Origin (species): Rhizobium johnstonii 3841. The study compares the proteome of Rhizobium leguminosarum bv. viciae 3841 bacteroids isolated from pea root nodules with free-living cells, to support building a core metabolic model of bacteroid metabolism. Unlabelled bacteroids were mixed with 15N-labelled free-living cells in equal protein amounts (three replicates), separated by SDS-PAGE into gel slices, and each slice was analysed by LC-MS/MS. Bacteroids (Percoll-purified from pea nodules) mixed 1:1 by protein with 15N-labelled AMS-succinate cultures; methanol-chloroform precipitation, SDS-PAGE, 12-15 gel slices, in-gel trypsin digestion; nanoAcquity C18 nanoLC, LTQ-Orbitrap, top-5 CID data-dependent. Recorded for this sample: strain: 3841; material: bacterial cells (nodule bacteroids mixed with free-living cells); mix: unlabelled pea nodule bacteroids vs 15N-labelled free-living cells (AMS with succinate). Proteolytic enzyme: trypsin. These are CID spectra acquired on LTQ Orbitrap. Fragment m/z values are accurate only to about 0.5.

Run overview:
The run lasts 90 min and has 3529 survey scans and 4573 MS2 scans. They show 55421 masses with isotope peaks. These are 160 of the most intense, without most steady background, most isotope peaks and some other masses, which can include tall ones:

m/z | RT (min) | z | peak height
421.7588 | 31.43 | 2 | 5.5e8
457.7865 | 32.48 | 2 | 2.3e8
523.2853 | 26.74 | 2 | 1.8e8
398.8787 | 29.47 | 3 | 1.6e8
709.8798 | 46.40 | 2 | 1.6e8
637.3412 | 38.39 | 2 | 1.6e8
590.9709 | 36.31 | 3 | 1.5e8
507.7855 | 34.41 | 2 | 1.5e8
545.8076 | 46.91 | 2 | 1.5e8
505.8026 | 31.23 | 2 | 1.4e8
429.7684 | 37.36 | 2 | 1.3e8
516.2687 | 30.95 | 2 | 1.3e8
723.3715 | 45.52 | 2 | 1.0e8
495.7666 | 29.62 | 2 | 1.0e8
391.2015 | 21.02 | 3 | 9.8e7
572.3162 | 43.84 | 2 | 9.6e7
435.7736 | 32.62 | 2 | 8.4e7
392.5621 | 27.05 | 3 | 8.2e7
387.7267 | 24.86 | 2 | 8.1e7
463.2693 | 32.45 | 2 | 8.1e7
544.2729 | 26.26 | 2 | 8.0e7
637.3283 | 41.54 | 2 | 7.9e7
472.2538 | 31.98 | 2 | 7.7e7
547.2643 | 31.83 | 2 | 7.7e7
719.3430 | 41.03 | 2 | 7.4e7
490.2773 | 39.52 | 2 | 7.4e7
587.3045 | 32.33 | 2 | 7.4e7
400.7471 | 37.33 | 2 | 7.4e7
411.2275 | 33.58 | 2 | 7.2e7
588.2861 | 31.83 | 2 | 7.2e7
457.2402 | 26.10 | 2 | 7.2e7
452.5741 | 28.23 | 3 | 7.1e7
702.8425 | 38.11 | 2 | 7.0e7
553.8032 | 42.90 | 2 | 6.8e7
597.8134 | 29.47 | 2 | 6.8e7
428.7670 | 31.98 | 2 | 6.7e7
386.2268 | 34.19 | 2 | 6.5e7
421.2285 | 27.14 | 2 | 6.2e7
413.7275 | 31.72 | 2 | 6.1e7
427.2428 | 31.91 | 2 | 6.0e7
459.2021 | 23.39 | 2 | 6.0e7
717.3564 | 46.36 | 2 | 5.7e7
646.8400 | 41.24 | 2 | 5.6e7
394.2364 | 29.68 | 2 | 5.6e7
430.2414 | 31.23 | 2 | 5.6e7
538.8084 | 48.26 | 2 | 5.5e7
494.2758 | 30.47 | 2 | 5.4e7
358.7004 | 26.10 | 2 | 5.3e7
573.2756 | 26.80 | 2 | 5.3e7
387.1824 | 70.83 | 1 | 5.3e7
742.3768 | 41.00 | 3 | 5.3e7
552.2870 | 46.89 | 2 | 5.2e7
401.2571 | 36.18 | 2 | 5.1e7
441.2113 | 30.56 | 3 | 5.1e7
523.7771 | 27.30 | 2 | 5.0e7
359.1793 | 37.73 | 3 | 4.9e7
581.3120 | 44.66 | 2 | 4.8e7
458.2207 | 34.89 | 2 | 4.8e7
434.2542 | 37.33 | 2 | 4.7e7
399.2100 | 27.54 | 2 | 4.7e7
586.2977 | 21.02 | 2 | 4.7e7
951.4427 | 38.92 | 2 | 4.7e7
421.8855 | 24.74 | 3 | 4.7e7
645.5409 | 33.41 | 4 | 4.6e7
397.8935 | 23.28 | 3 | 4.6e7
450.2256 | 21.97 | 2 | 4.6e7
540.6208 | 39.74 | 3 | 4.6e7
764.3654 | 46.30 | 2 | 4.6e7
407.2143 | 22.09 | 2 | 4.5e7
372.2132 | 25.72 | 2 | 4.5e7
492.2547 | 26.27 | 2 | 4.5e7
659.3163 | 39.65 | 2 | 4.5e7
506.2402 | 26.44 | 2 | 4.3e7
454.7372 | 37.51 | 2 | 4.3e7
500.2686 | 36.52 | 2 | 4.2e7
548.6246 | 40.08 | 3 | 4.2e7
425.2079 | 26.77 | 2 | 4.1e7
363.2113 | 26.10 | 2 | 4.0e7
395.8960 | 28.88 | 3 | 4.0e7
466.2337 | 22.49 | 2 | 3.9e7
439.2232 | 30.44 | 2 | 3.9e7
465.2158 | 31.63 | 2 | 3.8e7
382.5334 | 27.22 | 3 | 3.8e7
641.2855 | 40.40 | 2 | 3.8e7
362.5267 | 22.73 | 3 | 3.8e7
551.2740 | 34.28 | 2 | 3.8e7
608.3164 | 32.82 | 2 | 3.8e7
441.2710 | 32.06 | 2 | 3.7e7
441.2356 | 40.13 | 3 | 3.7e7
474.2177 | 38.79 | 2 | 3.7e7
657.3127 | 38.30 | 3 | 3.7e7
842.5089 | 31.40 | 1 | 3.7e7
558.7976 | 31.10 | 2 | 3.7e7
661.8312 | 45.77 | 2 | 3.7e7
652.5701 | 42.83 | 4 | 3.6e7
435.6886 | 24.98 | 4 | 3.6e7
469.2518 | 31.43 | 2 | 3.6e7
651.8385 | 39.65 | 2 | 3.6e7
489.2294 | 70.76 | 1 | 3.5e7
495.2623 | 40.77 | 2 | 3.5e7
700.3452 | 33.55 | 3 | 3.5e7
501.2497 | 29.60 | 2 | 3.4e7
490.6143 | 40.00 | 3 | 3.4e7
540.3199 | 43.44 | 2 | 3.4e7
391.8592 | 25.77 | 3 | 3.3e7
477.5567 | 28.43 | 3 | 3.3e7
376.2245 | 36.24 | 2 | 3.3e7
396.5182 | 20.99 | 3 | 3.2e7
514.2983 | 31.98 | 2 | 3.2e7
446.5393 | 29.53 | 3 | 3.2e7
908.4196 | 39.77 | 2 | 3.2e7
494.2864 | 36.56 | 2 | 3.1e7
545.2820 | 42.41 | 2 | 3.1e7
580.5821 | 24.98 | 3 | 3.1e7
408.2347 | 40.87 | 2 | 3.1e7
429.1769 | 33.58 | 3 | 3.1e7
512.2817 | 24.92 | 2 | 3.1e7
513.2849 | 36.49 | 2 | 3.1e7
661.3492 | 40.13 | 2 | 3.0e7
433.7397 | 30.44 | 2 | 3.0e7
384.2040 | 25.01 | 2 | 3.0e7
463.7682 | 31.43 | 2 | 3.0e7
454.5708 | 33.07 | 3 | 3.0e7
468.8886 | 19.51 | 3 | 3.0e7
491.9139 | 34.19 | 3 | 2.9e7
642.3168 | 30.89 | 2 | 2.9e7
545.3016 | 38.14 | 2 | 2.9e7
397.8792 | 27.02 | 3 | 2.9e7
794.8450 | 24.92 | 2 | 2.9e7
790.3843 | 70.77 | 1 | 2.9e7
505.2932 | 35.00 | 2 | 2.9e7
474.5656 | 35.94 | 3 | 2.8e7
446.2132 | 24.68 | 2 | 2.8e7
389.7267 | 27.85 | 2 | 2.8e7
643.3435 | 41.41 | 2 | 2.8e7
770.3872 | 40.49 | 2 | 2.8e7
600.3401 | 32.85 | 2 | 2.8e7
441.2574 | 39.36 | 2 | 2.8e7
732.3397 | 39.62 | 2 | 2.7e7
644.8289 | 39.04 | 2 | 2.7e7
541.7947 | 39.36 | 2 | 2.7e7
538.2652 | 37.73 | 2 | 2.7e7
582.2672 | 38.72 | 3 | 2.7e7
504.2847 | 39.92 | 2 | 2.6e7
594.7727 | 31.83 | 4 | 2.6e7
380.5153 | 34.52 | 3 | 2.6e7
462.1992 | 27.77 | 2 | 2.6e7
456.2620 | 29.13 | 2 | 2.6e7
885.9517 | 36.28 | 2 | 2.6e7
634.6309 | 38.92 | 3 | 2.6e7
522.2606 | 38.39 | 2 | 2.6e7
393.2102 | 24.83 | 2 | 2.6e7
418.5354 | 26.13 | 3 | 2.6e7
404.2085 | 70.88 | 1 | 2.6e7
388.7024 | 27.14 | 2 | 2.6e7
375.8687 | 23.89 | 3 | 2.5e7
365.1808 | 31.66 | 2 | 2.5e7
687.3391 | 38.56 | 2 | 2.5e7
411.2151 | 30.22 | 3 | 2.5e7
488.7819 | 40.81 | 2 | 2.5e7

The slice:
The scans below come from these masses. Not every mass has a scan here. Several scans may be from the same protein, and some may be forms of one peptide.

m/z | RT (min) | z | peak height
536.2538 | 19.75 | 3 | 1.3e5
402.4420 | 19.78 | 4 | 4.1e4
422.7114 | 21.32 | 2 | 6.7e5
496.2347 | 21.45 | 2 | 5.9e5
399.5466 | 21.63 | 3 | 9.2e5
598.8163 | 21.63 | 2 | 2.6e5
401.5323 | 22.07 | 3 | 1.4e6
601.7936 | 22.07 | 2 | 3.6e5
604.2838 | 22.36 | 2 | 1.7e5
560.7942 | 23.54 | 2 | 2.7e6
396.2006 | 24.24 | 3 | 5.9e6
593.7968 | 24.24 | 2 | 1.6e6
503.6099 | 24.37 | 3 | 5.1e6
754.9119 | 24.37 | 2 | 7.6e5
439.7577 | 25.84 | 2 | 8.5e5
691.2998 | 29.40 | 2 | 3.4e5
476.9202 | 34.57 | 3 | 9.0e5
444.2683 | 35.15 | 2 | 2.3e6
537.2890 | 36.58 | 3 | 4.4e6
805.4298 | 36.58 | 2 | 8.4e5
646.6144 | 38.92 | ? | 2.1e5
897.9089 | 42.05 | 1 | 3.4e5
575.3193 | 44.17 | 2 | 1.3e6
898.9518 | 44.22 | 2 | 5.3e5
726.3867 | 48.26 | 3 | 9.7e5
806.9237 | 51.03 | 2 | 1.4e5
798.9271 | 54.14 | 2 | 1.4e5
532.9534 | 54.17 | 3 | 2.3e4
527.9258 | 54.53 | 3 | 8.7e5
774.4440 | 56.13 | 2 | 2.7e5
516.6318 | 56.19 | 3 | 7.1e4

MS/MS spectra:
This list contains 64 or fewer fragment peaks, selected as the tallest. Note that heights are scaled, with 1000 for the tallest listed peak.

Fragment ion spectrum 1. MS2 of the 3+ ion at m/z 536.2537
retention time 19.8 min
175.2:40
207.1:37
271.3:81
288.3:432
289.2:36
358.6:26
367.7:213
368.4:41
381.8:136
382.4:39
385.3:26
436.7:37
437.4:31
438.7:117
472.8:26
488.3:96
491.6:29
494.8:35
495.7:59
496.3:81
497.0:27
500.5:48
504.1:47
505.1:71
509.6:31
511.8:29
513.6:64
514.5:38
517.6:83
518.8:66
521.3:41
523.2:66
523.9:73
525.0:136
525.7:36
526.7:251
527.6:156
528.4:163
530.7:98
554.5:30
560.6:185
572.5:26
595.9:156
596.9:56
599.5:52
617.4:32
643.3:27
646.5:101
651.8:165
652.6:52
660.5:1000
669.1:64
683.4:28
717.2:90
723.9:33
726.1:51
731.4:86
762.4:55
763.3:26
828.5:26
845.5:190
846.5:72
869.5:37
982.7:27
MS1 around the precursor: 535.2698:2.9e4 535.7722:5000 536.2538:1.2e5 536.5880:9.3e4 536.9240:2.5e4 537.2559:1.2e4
Identified fragments: y1 at 175.2 | y2 at 288.3 | y4 at 488.3 | y5 at 617.4 | y6 at 731.4 | y7 at 845.5 | y8 at 982.7 | y11^2 at 669.1 | y12^2 at 726.1 | b2 at 271.3 | b4 at 528.4 | b6 at 762.4 | b6^2 at 381.8 | b7^2 at 438.7 | b9^2 at 560.6 | b10^2 at 595.9 | b11^2 at 660.5 | y5-18 at 599.5 | b12^2 or y12-18^2 at 717.2 | p-18^3 at 530.7 | b6+i at 763.3 | y7+i at 846.5
Peptide call: RNPC[Carbamidomethyl]PHNNEAELR
Confidence in the match: 99%
Could also be: nothing close

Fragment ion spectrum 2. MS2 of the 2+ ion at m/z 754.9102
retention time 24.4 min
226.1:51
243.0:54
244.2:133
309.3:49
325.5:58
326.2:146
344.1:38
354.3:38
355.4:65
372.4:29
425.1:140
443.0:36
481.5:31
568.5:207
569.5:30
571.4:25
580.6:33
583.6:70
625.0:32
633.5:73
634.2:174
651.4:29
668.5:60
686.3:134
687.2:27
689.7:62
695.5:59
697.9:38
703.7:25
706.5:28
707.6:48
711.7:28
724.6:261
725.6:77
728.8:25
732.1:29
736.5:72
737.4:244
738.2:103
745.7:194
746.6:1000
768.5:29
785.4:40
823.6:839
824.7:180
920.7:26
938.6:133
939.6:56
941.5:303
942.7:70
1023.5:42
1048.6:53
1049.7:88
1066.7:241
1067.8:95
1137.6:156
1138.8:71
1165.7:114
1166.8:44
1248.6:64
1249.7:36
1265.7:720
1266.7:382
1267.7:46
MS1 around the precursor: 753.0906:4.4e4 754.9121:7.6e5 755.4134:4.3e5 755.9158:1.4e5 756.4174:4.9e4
Identified fragments: y2 at 244.2 | y3 at 372.4 | y5 at 568.5 | y6 at 724.6 | y7 at 823.6 | y8 at 938.6 | y9 at 1066.7 | y10 at 1165.7 | y11^2 at 634.2 | y12^2 at 697.9 | b2 at 243.0 | b3 at 344.1 | b5 at 571.4 | b6 at 686.3 | b7 at 785.4 | b8 at 941.5 | b10 at 1137.6 | b11 at 1265.7 | y9-18 at 1048.6 | y9-17 at 1049.7 | b2-17 at 226.1 | b3-18 at 326.2 | b4-18 at 425.1 | b7-17 at 768.5 | p-18^2 at 745.7 | y5+i at 569.5 | b6+i at 687.2 | y6+i at 725.6 | y7+i at 824.7 | y8+i at 939.6 | y9+i at 1067.8 | b10+i at 1138.8 | y10+i at 1166.8
Peptide call: NQTVQDVRPVQPK
Confidence in the match: 99%
Could also be: nothing close

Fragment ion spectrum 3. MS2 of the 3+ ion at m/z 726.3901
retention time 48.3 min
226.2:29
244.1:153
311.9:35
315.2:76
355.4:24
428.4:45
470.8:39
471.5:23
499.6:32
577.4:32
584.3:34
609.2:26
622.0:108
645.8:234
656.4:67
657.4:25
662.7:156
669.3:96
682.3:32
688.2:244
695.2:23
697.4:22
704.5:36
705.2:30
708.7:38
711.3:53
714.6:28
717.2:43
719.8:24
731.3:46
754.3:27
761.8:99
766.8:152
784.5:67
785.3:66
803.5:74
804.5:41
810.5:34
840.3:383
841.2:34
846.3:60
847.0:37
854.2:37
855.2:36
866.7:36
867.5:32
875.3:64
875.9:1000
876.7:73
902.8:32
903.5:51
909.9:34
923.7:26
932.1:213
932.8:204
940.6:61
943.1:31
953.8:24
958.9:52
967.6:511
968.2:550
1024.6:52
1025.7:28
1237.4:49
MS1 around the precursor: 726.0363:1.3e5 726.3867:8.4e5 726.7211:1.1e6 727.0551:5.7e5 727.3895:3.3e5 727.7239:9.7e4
Identified fragments: y6 at 656.4 | y7 at 803.5 | y8 at 940.6 | y8^2 at 470.8 | y10^2 at 577.4 | y12^2 at 662.7 | y14^2 at 766.8 | y15^2 at 840.3 | y16^2 at 875.9 | y17^2 at 932.1 | y17^3 at 622.0 | y19^3 at 669.3 | b4 at 315.2 | b11 at 1024.6 | b15^2 at 761.8 | b3 or y2 at 244.1 | y18^3 or b19^3 at 645.8 | b14^2 or y20^3 at 688.2 | y18^2 or b19^2 at 967.6 | y6+i at 657.4 | y7+i at 804.5 | b11+i at 1025.7
Peptide call: DGAAIAFAHGLNVHFGLIEPK
Confidence in the match: 99%
Could also be: nothing close

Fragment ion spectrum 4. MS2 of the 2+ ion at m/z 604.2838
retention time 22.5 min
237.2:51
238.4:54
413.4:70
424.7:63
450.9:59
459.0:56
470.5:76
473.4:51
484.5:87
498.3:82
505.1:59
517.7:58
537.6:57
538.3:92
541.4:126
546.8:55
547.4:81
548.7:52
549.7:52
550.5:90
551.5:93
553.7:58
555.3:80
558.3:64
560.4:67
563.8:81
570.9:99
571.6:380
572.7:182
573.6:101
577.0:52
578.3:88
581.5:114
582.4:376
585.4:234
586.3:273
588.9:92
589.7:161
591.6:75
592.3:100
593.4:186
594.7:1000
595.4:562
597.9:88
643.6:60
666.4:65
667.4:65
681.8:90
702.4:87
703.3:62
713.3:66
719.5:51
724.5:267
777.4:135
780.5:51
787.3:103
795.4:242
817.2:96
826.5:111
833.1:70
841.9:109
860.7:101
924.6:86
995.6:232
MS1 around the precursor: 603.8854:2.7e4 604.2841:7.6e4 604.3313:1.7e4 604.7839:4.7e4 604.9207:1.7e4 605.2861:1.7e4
Identified fragments: y4 at 538.3 | y5 at 667.4 | y6 at 724.5 | y7 at 795.4 | y8 at 924.6 | y9 at 995.6 | y9^2 at 498.3 | b4 at 413.4 | b5 at 484.5 | b6 at 541.4 | y7-18 at 777.4 | p-18^2 at 595.4
Peptide call: VLAEAGESM[Oxidation]ER
Confidence in the match: 99%
Could also be: nothing close

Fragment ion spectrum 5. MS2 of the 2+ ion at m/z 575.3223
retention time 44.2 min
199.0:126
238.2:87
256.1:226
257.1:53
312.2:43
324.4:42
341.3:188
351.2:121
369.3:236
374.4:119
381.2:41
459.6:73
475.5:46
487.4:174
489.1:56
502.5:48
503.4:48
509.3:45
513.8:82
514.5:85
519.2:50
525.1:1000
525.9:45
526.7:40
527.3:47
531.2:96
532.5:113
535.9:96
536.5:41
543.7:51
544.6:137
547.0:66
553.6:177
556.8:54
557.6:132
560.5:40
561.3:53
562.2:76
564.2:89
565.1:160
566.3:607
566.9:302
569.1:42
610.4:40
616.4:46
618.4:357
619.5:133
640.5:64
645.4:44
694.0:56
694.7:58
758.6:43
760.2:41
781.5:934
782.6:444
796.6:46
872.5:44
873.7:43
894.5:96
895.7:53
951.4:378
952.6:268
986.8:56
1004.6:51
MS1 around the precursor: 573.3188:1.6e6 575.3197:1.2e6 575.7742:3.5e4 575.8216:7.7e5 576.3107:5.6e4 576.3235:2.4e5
Identified fragments: y3 at 374.4 | y4 at 487.4 | y5 at 618.4 | y6 at 781.5 | y7 at 894.5 | y8 at 951.4 | y9^2 at 525.1 | b2 at 199.0 | b3 at 256.1 | b4 at 369.3 | b5 at 532.5 | b3-18 at 238.2 | b4-18 at 351.2 | b6-18 at 645.4 | b7-18 at 758.6 | b8-18 at 872.5 | a4 at 341.3 | p-18^2 at 566.3 | y5+i at 619.5 | y6+i at 782.6 | y8+i at 952.6
Peptide call: TPGLYMINLK
Confidence in the match: 99%
Could also be: nothing close

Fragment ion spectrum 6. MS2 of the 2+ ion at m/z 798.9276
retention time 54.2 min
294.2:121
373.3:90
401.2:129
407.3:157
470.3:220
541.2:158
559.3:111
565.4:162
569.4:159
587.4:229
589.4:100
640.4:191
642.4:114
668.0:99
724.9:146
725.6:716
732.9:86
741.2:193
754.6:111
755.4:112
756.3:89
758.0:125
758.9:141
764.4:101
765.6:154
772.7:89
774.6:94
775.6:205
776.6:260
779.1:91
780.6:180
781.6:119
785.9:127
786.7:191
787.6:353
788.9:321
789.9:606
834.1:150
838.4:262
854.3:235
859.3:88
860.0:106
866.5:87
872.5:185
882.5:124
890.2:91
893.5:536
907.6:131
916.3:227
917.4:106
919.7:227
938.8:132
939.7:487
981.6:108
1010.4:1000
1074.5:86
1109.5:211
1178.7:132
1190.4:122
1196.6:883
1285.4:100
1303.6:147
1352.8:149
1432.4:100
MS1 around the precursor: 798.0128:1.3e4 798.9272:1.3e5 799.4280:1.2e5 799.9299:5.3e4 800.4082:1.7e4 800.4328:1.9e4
Identified fragments: y2 at 294.2 | y3 at 407.3 | y5 at 565.4 | y6 at 725.6 | y7 at 838.4 | y8 at 939.7 | y9 at 1010.4 | y10 at 1109.5 | y11 at 1196.6 | y13 at 1352.8 | b4 at 401.2 | b6 at 587.4 | b9 at 872.5 | b12 at 1190.4 | b13 at 1303.6 | b6-18 at 569.4 | b7-18 at 640.4 | b9-18 at 854.3 | a4 at 373.3 | a6 at 559.3 | b5-18 or y8^2 at 470.3 | p-18^2 at 789.9
Peptide call: LMGVSVATLC[Carbamidomethyl]SALFK
Confidence in the match: 99%
Could also be: nothing close

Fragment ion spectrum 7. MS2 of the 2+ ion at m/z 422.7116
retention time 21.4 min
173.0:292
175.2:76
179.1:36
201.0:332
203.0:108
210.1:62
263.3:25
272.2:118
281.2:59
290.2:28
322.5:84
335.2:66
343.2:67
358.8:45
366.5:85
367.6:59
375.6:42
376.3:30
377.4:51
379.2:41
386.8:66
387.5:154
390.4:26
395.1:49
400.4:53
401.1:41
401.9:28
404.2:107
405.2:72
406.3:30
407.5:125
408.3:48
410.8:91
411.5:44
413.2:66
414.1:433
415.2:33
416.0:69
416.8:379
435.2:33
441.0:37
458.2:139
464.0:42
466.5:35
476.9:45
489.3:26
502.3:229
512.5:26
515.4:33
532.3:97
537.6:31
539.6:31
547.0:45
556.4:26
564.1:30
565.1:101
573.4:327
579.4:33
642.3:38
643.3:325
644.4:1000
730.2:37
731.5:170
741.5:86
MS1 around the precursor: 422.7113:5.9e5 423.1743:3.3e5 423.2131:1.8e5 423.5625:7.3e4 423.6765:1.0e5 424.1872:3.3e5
Identified fragments: y1 at 175.2 | y2 at 290.2 | y4 at 502.3 | y5 at 573.4 | y6 at 644.4 | b2 at 201.0 | b3 at 272.2 | b4 at 343.2 | b5 at 458.2 | p-18^2 at 414.1
Peptide call: SLAADPDR
Confidence in the match: 99%
Could also be: nothing close

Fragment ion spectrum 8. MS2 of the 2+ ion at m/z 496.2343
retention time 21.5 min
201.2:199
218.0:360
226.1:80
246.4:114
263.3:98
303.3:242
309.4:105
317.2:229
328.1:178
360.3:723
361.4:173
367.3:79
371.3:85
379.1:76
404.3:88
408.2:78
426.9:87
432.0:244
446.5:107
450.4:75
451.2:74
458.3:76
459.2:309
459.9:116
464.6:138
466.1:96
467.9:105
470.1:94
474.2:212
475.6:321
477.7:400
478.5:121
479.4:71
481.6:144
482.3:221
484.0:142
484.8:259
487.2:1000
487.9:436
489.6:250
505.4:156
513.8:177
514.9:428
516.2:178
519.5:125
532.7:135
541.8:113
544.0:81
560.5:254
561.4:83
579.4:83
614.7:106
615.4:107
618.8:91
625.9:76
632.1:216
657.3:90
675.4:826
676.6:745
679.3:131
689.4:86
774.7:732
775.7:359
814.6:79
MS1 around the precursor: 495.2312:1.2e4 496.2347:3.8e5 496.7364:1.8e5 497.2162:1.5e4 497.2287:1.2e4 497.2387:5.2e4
Identified fragments: y3 at 303.3 | y4 at 360.3 | y5 at 459.2 | y6 at 560.5 | y7 at 675.4 | y8 at 774.7 | y9^2 at 467.9 | b2 at 218.0 | b3 at 317.2 | b6 at 632.1 | b7 at 689.4 | p-18^2 at 487.2 | y4+i at 361.4 | y6+i at 561.4 | y8+i at 775.7
Peptide call: GC[Carbamidomethyl]VDTVGGAR
Confidence in the match: 99%
Could also be: nothing close

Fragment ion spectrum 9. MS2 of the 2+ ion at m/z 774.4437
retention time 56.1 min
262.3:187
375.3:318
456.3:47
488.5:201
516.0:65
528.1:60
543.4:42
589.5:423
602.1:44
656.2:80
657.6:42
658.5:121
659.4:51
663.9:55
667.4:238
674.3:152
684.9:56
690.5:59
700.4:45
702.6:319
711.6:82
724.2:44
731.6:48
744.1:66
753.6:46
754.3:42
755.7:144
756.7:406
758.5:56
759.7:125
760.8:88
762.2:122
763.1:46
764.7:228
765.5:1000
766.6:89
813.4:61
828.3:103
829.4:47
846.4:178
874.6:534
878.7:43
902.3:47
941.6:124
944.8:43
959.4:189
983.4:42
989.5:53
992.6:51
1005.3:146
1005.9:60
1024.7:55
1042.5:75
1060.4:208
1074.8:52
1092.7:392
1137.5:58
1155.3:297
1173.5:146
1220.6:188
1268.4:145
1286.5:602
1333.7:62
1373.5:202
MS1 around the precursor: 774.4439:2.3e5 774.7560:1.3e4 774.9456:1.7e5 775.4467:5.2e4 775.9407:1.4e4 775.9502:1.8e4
Identified fragments: y2 at 262.3 | y3 at 375.3 | y4 at 488.5 | y5 at 589.5 | y6 at 702.6 | y8 at 874.6 | y9 at 1005.3 | y10 at 1092.7 | y11 at 1220.6 | y12 at 1333.7 | y12^2 at 667.4 | b4 at 456.3 | b5 at 543.4 | b6 at 674.3 | b8 at 846.4 | b9 at 959.4 | b10 at 1060.4 | b11 at 1173.5 | b12 at 1286.5 | b13 at 1373.5 | y12-18^2 at 658.5 | b6-18 at 656.2 | b8-18 at 828.3 | b9-18 at 941.6 | b10-18 at 1042.5 | p-18^2 at 765.5
Peptide call: TLLQSMTALTLLSR
Confidence in the match: 99%
Could also be: nothing close

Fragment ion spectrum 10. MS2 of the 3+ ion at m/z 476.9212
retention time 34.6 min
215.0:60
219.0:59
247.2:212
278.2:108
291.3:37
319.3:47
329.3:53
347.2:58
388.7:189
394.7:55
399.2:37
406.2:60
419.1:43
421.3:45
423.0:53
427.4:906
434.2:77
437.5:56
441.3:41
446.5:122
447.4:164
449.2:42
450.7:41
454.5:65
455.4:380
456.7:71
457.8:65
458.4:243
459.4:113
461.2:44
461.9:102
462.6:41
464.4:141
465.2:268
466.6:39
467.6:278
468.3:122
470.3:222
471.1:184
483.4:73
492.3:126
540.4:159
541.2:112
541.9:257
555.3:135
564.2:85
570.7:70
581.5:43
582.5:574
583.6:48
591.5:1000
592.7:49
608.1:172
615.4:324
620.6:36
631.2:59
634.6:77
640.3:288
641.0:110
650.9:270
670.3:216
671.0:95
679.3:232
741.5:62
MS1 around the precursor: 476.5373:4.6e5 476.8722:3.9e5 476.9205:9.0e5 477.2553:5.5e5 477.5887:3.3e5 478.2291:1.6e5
Identified fragments: y4 at 468.3 | y7^2 at 399.2 | y9^2 at 492.3 | y10^2 at 541.9 | y11^2 at 615.4 | y12^2 at 650.9 | b4 at 347.2 | y13^2 or y6-17 at 679.3
Peptide call: AGAFVEGTDIHALK
Confidence in the match: 99%
Could also be: nothing close

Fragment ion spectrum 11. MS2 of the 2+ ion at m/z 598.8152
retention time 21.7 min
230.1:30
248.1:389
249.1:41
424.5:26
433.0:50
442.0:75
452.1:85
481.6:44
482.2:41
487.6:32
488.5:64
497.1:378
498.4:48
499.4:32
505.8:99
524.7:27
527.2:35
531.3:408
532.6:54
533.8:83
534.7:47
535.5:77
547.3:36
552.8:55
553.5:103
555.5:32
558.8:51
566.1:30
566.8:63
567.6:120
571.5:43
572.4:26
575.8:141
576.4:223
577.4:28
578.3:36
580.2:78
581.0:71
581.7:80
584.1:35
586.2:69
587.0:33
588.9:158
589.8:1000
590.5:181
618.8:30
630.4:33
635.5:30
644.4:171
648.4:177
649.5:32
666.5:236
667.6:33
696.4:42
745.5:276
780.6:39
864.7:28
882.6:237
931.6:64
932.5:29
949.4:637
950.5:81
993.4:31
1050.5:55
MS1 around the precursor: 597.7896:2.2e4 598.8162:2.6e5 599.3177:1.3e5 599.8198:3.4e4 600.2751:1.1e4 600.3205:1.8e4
Identified fragments: y2 at 248.1 | y5 at 531.3 | y6 at 644.4 | y7 at 745.5 | y8 at 882.6 | y9^2 at 505.8 | b4 at 452.1 | b5 at 553.5 | b6 at 666.5 | b9 at 949.4 | b10 at 1050.5 | y2-18 at 230.1 | y8-18 at 864.7 | y9-18^2 at 497.1 | b6-18 at 648.4 | b9-18 at 931.6 | p-18^2 at 589.8 | b6+i at 667.6 | b9+i at 950.5
Peptide call: SVQHTLPADTK
Confidence in the match: 99%
Could also be: nothing close

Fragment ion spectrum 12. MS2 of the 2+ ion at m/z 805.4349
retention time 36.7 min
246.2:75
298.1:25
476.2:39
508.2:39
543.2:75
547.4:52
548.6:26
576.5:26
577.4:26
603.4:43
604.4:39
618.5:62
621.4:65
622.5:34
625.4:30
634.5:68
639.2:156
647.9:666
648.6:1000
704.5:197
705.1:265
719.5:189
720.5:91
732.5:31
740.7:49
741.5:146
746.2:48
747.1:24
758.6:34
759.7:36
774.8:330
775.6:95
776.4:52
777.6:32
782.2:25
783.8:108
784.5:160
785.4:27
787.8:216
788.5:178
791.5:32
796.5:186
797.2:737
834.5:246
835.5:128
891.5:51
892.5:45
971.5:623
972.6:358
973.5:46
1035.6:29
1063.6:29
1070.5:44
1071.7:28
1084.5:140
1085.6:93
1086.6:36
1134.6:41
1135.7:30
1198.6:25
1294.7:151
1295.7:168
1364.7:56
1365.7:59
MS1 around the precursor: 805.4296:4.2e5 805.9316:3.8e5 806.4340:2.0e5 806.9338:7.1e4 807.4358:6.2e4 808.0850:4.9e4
Identified fragments: y2 at 246.2 | y4 at 476.2 | y5 at 547.4 | y7 at 719.5 | y8 at 834.5 | y9 at 971.5 | y10 at 1084.5 | y12 at 1294.7 | y12^2 at 647.9 | y13^2 at 704.5 | b7 at 776.4 | b8 at 891.5 | b10 at 1063.6 | b11 at 1134.6 | b13 at 1364.7 | b3-18 at 298.1 | b6-18 at 621.4 | b7-18 at 758.6 | a10 at 1035.6 | p-18^2 at 796.5 | b6-18+i at 622.5 | y7+i at 720.5 | b7+i at 777.6 | y8+i at 835.5 | y9+i at 972.6 | y10+i at 1085.6 | b11+i at 1135.7 | b13+i at 1365.7
Peptide call: TTLPLLHDTAATEAR
Confidence in the match: 99%
Could also be: nothing close

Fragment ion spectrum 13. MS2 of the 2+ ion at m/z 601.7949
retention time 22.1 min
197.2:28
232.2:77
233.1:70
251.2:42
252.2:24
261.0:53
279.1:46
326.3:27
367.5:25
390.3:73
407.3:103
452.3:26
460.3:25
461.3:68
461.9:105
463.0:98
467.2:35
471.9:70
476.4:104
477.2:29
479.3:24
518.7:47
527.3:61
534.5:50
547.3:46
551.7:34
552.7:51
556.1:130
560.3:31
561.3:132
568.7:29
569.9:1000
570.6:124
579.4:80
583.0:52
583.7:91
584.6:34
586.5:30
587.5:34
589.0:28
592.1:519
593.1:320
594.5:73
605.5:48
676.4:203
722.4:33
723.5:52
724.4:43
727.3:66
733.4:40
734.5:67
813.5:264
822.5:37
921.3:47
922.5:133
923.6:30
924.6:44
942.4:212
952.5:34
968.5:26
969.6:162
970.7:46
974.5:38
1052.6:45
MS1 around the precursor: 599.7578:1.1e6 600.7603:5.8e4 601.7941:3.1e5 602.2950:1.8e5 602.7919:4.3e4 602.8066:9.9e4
Identified fragments: y4 at 476.4 | y5 at 605.5 | y6 at 676.4 | y7 at 813.5 | y7^2 at 407.3 | y8 at 942.4 | b2 at 261.0 | b3 at 390.3 | b4 at 527.3 | b6 at 727.3 | y5-18 at 587.5
Peptide call: M[Oxidation]IEHAETLSR
Confidence in the match: 99%
Could also be: nothing close

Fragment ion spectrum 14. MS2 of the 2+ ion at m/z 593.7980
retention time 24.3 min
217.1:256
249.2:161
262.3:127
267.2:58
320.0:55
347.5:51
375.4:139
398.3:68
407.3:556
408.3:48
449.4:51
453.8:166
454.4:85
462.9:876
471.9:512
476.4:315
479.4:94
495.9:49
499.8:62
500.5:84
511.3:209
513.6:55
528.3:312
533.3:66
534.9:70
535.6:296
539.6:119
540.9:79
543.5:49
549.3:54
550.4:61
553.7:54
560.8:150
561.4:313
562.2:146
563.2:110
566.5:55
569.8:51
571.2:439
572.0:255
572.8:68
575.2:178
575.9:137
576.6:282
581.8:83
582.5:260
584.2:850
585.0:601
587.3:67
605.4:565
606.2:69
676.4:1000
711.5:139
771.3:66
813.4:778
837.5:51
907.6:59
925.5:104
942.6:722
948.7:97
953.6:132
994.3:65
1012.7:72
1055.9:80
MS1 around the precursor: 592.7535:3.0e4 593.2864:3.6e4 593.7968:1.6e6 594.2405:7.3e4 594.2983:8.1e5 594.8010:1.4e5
Relative to scan 13, this peptide measures about 15.99 Da lighter. Shared peaks include that scan's y4, y5, y6, y7, y7^2 and y8. Shifted by that mass: that scan's b4 to 511.3, b6 to 711.5.
Identified fragments: y2 at 262.3 | y3 at 375.4 | y4 at 476.4 | y5 at 605.4 | y6 at 676.4 | y7 at 813.4 | y7^2 at 407.3 | y8 at 942.6 | y8^2 at 471.9 | y9^2 at 528.3 | b4 at 511.3 | b5 at 582.5 | b6 at 711.5 | b8 at 925.5 | b9 at 1012.7 | y5-18 at 587.3 | b8-18 at 907.6 | y5+i at 606.2
Peptide call: MIEHAETLSR
Confidence in the match: 99%
Could also be: nothing close

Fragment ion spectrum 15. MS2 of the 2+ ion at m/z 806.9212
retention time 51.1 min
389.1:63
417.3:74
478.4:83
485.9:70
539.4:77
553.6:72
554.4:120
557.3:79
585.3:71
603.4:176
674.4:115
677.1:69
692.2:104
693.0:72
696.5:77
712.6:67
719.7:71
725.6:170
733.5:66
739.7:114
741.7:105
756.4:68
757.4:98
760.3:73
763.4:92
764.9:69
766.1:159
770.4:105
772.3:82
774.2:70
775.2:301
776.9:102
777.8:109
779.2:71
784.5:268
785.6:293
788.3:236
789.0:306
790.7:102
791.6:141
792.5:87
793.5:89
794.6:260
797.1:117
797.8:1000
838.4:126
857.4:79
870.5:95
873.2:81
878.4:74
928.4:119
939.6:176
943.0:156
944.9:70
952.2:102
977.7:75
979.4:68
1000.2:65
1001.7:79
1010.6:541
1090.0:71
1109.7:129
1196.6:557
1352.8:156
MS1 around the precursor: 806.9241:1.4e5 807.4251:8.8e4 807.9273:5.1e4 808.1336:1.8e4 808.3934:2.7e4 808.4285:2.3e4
Relative to scan 6, this peptide measures about 15.99 Da heavier. The peaks in common include that scan's y6, y7, y8, y9, y10, y11 and y13. Moved by the same mass: scan 6's b4 to 417.3, b6 to 603.4.
Identified fragments: y4 at 478.4 | y6 at 725.6 | y7 at 838.4 | y8 at 939.6 | y9 at 1010.6 | y10 at 1109.7 | y11 at 1196.6 | y13 at 1352.8 | y13^2 at 677.1 | b4 at 417.3 | b6 at 603.4 | b7 at 674.4 | b8 at 775.2 | b6-18 at 585.3 | b8-18 at 757.4 | b9-18 at 870.5 | p-18^2 at 797.8
Peptide call: LM[Oxidation]GVSVATLC[Carbamidomethyl]SALFK
Confidence in the match: 99%
Could also be: nothing close

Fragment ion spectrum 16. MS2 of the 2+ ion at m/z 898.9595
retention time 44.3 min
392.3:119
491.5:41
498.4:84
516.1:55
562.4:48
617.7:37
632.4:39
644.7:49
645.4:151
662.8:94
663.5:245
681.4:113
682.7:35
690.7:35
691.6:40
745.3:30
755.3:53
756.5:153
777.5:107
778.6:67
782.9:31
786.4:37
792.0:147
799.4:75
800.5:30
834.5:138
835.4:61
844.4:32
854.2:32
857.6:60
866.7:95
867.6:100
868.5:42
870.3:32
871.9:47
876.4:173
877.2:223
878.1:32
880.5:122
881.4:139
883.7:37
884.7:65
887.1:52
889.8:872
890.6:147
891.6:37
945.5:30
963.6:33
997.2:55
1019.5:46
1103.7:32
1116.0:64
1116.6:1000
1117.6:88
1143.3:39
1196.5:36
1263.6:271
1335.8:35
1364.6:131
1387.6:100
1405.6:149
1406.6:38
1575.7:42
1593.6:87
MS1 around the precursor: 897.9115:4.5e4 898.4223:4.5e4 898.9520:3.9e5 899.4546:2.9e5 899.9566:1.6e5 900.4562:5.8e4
Identified fragments: y4 at 392.3 | y5 at 491.5 | y6 at 562.4 | y8 at 777.5 | y9 at 834.5 | y11 at 1019.5 | y12 at 1116.6 | y13 at 1263.6 | y13^2 at 632.4 | y14 at 1364.6 | y15^2 at 756.5 | y16^2 at 792.0 | b6 at 681.4 | b9 at 963.6 | b14 at 1405.6 | b16 at 1593.6 | b6-18 at 663.5 | b14-18 at 1387.6 | b16-18 at 1575.7 | p-18^2 at 889.8 | y8+i at 778.6 | y12+i at 1117.6 | b14+i at 1406.6
Peptide call: TIAFTFPGQGSQAVGMGK
Confidence in the match: 99%
Could also be: nothing close

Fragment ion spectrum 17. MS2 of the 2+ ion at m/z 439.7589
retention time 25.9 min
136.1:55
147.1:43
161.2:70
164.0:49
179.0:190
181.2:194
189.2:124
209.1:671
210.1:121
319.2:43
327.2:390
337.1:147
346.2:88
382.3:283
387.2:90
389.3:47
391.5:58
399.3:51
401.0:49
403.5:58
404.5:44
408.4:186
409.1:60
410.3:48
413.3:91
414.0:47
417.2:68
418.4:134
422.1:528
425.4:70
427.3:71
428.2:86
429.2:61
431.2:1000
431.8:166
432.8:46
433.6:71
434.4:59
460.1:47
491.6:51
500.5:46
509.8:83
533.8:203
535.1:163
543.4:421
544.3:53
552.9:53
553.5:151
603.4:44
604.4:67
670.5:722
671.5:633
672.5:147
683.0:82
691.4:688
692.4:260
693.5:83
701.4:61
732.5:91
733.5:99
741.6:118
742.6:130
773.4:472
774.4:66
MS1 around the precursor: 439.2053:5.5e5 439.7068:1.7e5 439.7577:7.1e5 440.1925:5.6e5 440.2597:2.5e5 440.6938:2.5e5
Identified fragments: y1 at 147.1 | y3 at 389.3 | y6 at 670.5 | y7 at 741.6 | b2 at 209.1 | b4^2 at 189.2 | b6 at 603.4 | b7 at 732.5 | a2 at 181.2 | p-18^2 at 431.2
Peptide call: HAPALLEK
Confidence in the match: 95%
Could also be: nothing close

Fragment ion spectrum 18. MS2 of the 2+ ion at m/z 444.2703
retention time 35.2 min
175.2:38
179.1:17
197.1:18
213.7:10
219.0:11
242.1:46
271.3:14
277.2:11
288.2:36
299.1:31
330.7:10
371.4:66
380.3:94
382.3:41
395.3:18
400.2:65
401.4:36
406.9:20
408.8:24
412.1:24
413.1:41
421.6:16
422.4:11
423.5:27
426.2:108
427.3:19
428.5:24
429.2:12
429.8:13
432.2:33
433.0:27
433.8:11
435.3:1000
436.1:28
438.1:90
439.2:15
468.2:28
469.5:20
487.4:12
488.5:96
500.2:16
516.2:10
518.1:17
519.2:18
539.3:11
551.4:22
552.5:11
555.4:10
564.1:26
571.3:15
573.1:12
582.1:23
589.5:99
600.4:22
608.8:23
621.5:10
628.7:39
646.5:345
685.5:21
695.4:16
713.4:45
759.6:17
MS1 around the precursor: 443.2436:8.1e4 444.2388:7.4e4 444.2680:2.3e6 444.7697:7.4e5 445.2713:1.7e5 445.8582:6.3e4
Identified fragments: y1 at 175.2 | y2 at 288.2 | y4 at 488.5 | y5 at 589.5 | y6 at 646.5 | y7^2 at 380.3 | y8^2 at 408.8 | b3 at 242.1 | b4 at 299.1 | b5 at 400.2 | b7 at 600.4 | b8 at 713.4 | b5-18 at 382.3 | a8 at 685.5 | p-18^2 at 435.3
Peptide call: AGIGTSLIR
Confidence in the match: 99%
Could also be: nothing close

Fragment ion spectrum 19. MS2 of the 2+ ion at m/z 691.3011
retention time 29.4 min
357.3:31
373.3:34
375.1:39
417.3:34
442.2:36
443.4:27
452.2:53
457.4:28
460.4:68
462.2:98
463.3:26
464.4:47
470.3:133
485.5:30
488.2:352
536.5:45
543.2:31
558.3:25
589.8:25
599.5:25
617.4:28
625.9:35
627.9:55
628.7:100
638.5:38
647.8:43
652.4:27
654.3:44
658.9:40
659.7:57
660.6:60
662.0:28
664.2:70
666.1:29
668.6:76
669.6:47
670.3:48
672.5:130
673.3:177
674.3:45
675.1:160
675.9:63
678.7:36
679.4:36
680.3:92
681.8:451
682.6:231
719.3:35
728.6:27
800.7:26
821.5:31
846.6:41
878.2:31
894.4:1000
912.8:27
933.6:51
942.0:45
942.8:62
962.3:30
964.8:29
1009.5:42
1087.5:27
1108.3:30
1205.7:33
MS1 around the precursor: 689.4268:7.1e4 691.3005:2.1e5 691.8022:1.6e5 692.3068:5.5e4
Identified fragments: y3 at 373.3 | y7 at 894.4 | b4 at 375.1 | b5 at 488.2 | b9 at 1009.5 | b5-18 at 470.3 | p-18^2 at 681.8
Peptide call: GSDDIPTC[Carbamidomethyl]YPEK
Confidence in the match: 90%
Could also be: nothing close

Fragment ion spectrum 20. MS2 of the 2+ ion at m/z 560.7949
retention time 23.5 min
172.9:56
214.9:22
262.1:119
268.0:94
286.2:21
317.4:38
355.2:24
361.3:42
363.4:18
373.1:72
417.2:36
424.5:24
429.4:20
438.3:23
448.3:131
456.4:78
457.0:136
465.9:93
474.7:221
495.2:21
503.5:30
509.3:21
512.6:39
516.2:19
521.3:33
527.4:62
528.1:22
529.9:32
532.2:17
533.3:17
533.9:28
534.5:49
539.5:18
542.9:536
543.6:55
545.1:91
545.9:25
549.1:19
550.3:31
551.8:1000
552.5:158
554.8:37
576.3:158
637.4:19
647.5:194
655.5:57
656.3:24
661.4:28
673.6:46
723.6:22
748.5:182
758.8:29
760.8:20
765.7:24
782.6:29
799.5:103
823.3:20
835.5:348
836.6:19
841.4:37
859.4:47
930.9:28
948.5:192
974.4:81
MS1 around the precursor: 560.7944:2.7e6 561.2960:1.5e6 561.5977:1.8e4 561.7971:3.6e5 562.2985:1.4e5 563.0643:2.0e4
Identified fragments: y2 at 262.1 | y3 at 361.3 | y4 at 448.3 | y5 at 576.3 | y6 at 647.5 | y7 at 748.5 | y8 at 835.5 | y9 at 948.5 | y9^2 at 474.7 | b3 at 286.2 | b4 at 373.1 | b6 at 545.1 | b9 at 859.4 | b10 at 974.4 | y9-18^2 at 465.9 | b3-18 at 268.0 | b4-18 at 355.2 | b6-18 at 527.4 | b9-18 at 841.4 | p-18^2 at 551.8 | b6+i at 545.9 | y8+i at 836.6
Peptide call: ATLSTAQSVDK
Confidence in the match: 99%
Could also be: nothing close

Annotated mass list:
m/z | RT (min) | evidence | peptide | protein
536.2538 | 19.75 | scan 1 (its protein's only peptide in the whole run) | RNPC[Carbamidomethyl]PHNNEAELR | Elp3/MiaA/NifB-like radical SAM core domain-containing protein (Q1M846) (rests on one peptide)
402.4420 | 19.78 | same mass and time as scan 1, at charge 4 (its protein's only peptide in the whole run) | RNPC[Carbamidomethyl]PHNNEAELR | Elp3/MiaA/NifB-like radical SAM core domain-containing protein (Q1M846) (rests on one peptide)
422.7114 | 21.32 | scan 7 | SLAADPDR | kdgK
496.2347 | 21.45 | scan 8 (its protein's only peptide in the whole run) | GC[Carbamidomethyl]VDTVGGAR | N-acetylglucosamine kinase (Q1MBH3) (rests on one peptide)
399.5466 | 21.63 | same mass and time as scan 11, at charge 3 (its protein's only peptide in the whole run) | SVQHTLPADTK | folD (rests on one peptide)
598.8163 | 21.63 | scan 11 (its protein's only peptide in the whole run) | SVQHTLPADTK | folD (rests on one peptide)
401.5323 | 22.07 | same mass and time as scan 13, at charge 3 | M[Oxidation]IEHAETLSR | UspA domain-containing protein (Q1MH06)
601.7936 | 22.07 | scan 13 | M[Oxidation]IEHAETLSR | UspA domain-containing protein (Q1MH06)
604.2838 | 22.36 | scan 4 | VLAEAGESM[Oxidation]ER | DUF72 domain-containing protein (Q1MGN3)
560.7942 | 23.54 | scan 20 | ATLSTAQSVDK | Universal stress family protein (Q1MHW8)
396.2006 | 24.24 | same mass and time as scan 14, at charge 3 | MIEHAETLSR | UspA domain-containing protein (Q1MH06)
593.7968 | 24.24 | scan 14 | MIEHAETLSR | UspA domain-containing protein (Q1MH06)
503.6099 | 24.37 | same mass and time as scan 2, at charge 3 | NQTVQDVRPVQPK | Methytransferase (Q1M4M3)
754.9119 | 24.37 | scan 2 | NQTVQDVRPVQPK | Methytransferase (Q1M4M3)
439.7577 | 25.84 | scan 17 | HAPALLEK | surE
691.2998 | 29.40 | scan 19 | GSDDIPTC[Carbamidomethyl]YPEK | DUF72 domain-containing protein (Q1MGN3)
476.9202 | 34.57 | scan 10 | AGAFVEGTDIHALK | surE
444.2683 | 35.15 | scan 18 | AGIGTSLIR | kdgK
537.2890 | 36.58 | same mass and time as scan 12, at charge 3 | TTLPLLHDTAATEAR | UspA domain-containing protein (Q1MH06)
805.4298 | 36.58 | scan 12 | TTLPLLHDTAATEAR | UspA domain-containing protein (Q1MH06)
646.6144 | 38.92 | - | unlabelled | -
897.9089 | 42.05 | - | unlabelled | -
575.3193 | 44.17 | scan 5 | TPGLYMINLK | kdgK
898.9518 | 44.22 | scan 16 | TIAFTFPGQGSQAVGMGK | fabD
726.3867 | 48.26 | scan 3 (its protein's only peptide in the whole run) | DGAAIAFAHGLNVHFGLIEPK | ilvC (rests on one peptide)
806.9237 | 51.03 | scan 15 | LM[Oxidation]GVSVATLC[Carbamidomethyl]SALFK | Methytransferase (Q1M4M3)
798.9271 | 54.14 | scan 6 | LMGVSVATLC[Carbamidomethyl]SALFK | Methytransferase (Q1M4M3)
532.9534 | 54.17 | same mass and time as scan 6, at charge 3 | LMGVSVATLC[Carbamidomethyl]SALFK | Methytransferase (Q1M4M3)
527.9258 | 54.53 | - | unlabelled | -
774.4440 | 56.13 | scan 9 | TLLQSMTALTLLSR | Universal stress family protein (Q1MHW8)
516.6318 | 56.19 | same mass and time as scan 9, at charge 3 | TLLQSMTALTLLSR | Universal stress family protein (Q1MHW8)

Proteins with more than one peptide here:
- Scans 2, 6 and 15: 2 peptides of Methytransferase (pRL120236, Q1M4M3). These scans cover residues 9-23 and 28-40 of its 236 residues.
- Scans 4 and 19: 2 peptides of DUF72 domain-containing protein (RL2396, Q1MGN3). These scans cover residues 85-95 and 195-206 of its 268 residues.
- Scans 5, 7 and 18: 3 peptides of 2-dehydro-3-deoxygluconokinase (kdgK, Q1MDE1). These scans cover residues 70-78, 84-93 and 110-117 of its 306 residues.
- Scans 9 and 20: 2 peptides of Universal stress family protein (RL1949, Q1MHW8). These scans cover residues 218-228 and 267-280 of its 280 residues.
- Scans 10 and 17: 2 peptides of 5'-nucleotidase SurE (surE, Q1MHM1). These scans cover residues 144-151 and 212-225 of its 257 residues.
- Scans 12, 13 and 14: 2 peptides of UspA domain-containing protein (RL2269, Q1MH06). These scans cover residues 79-88 and 116-130 of its 295 residues.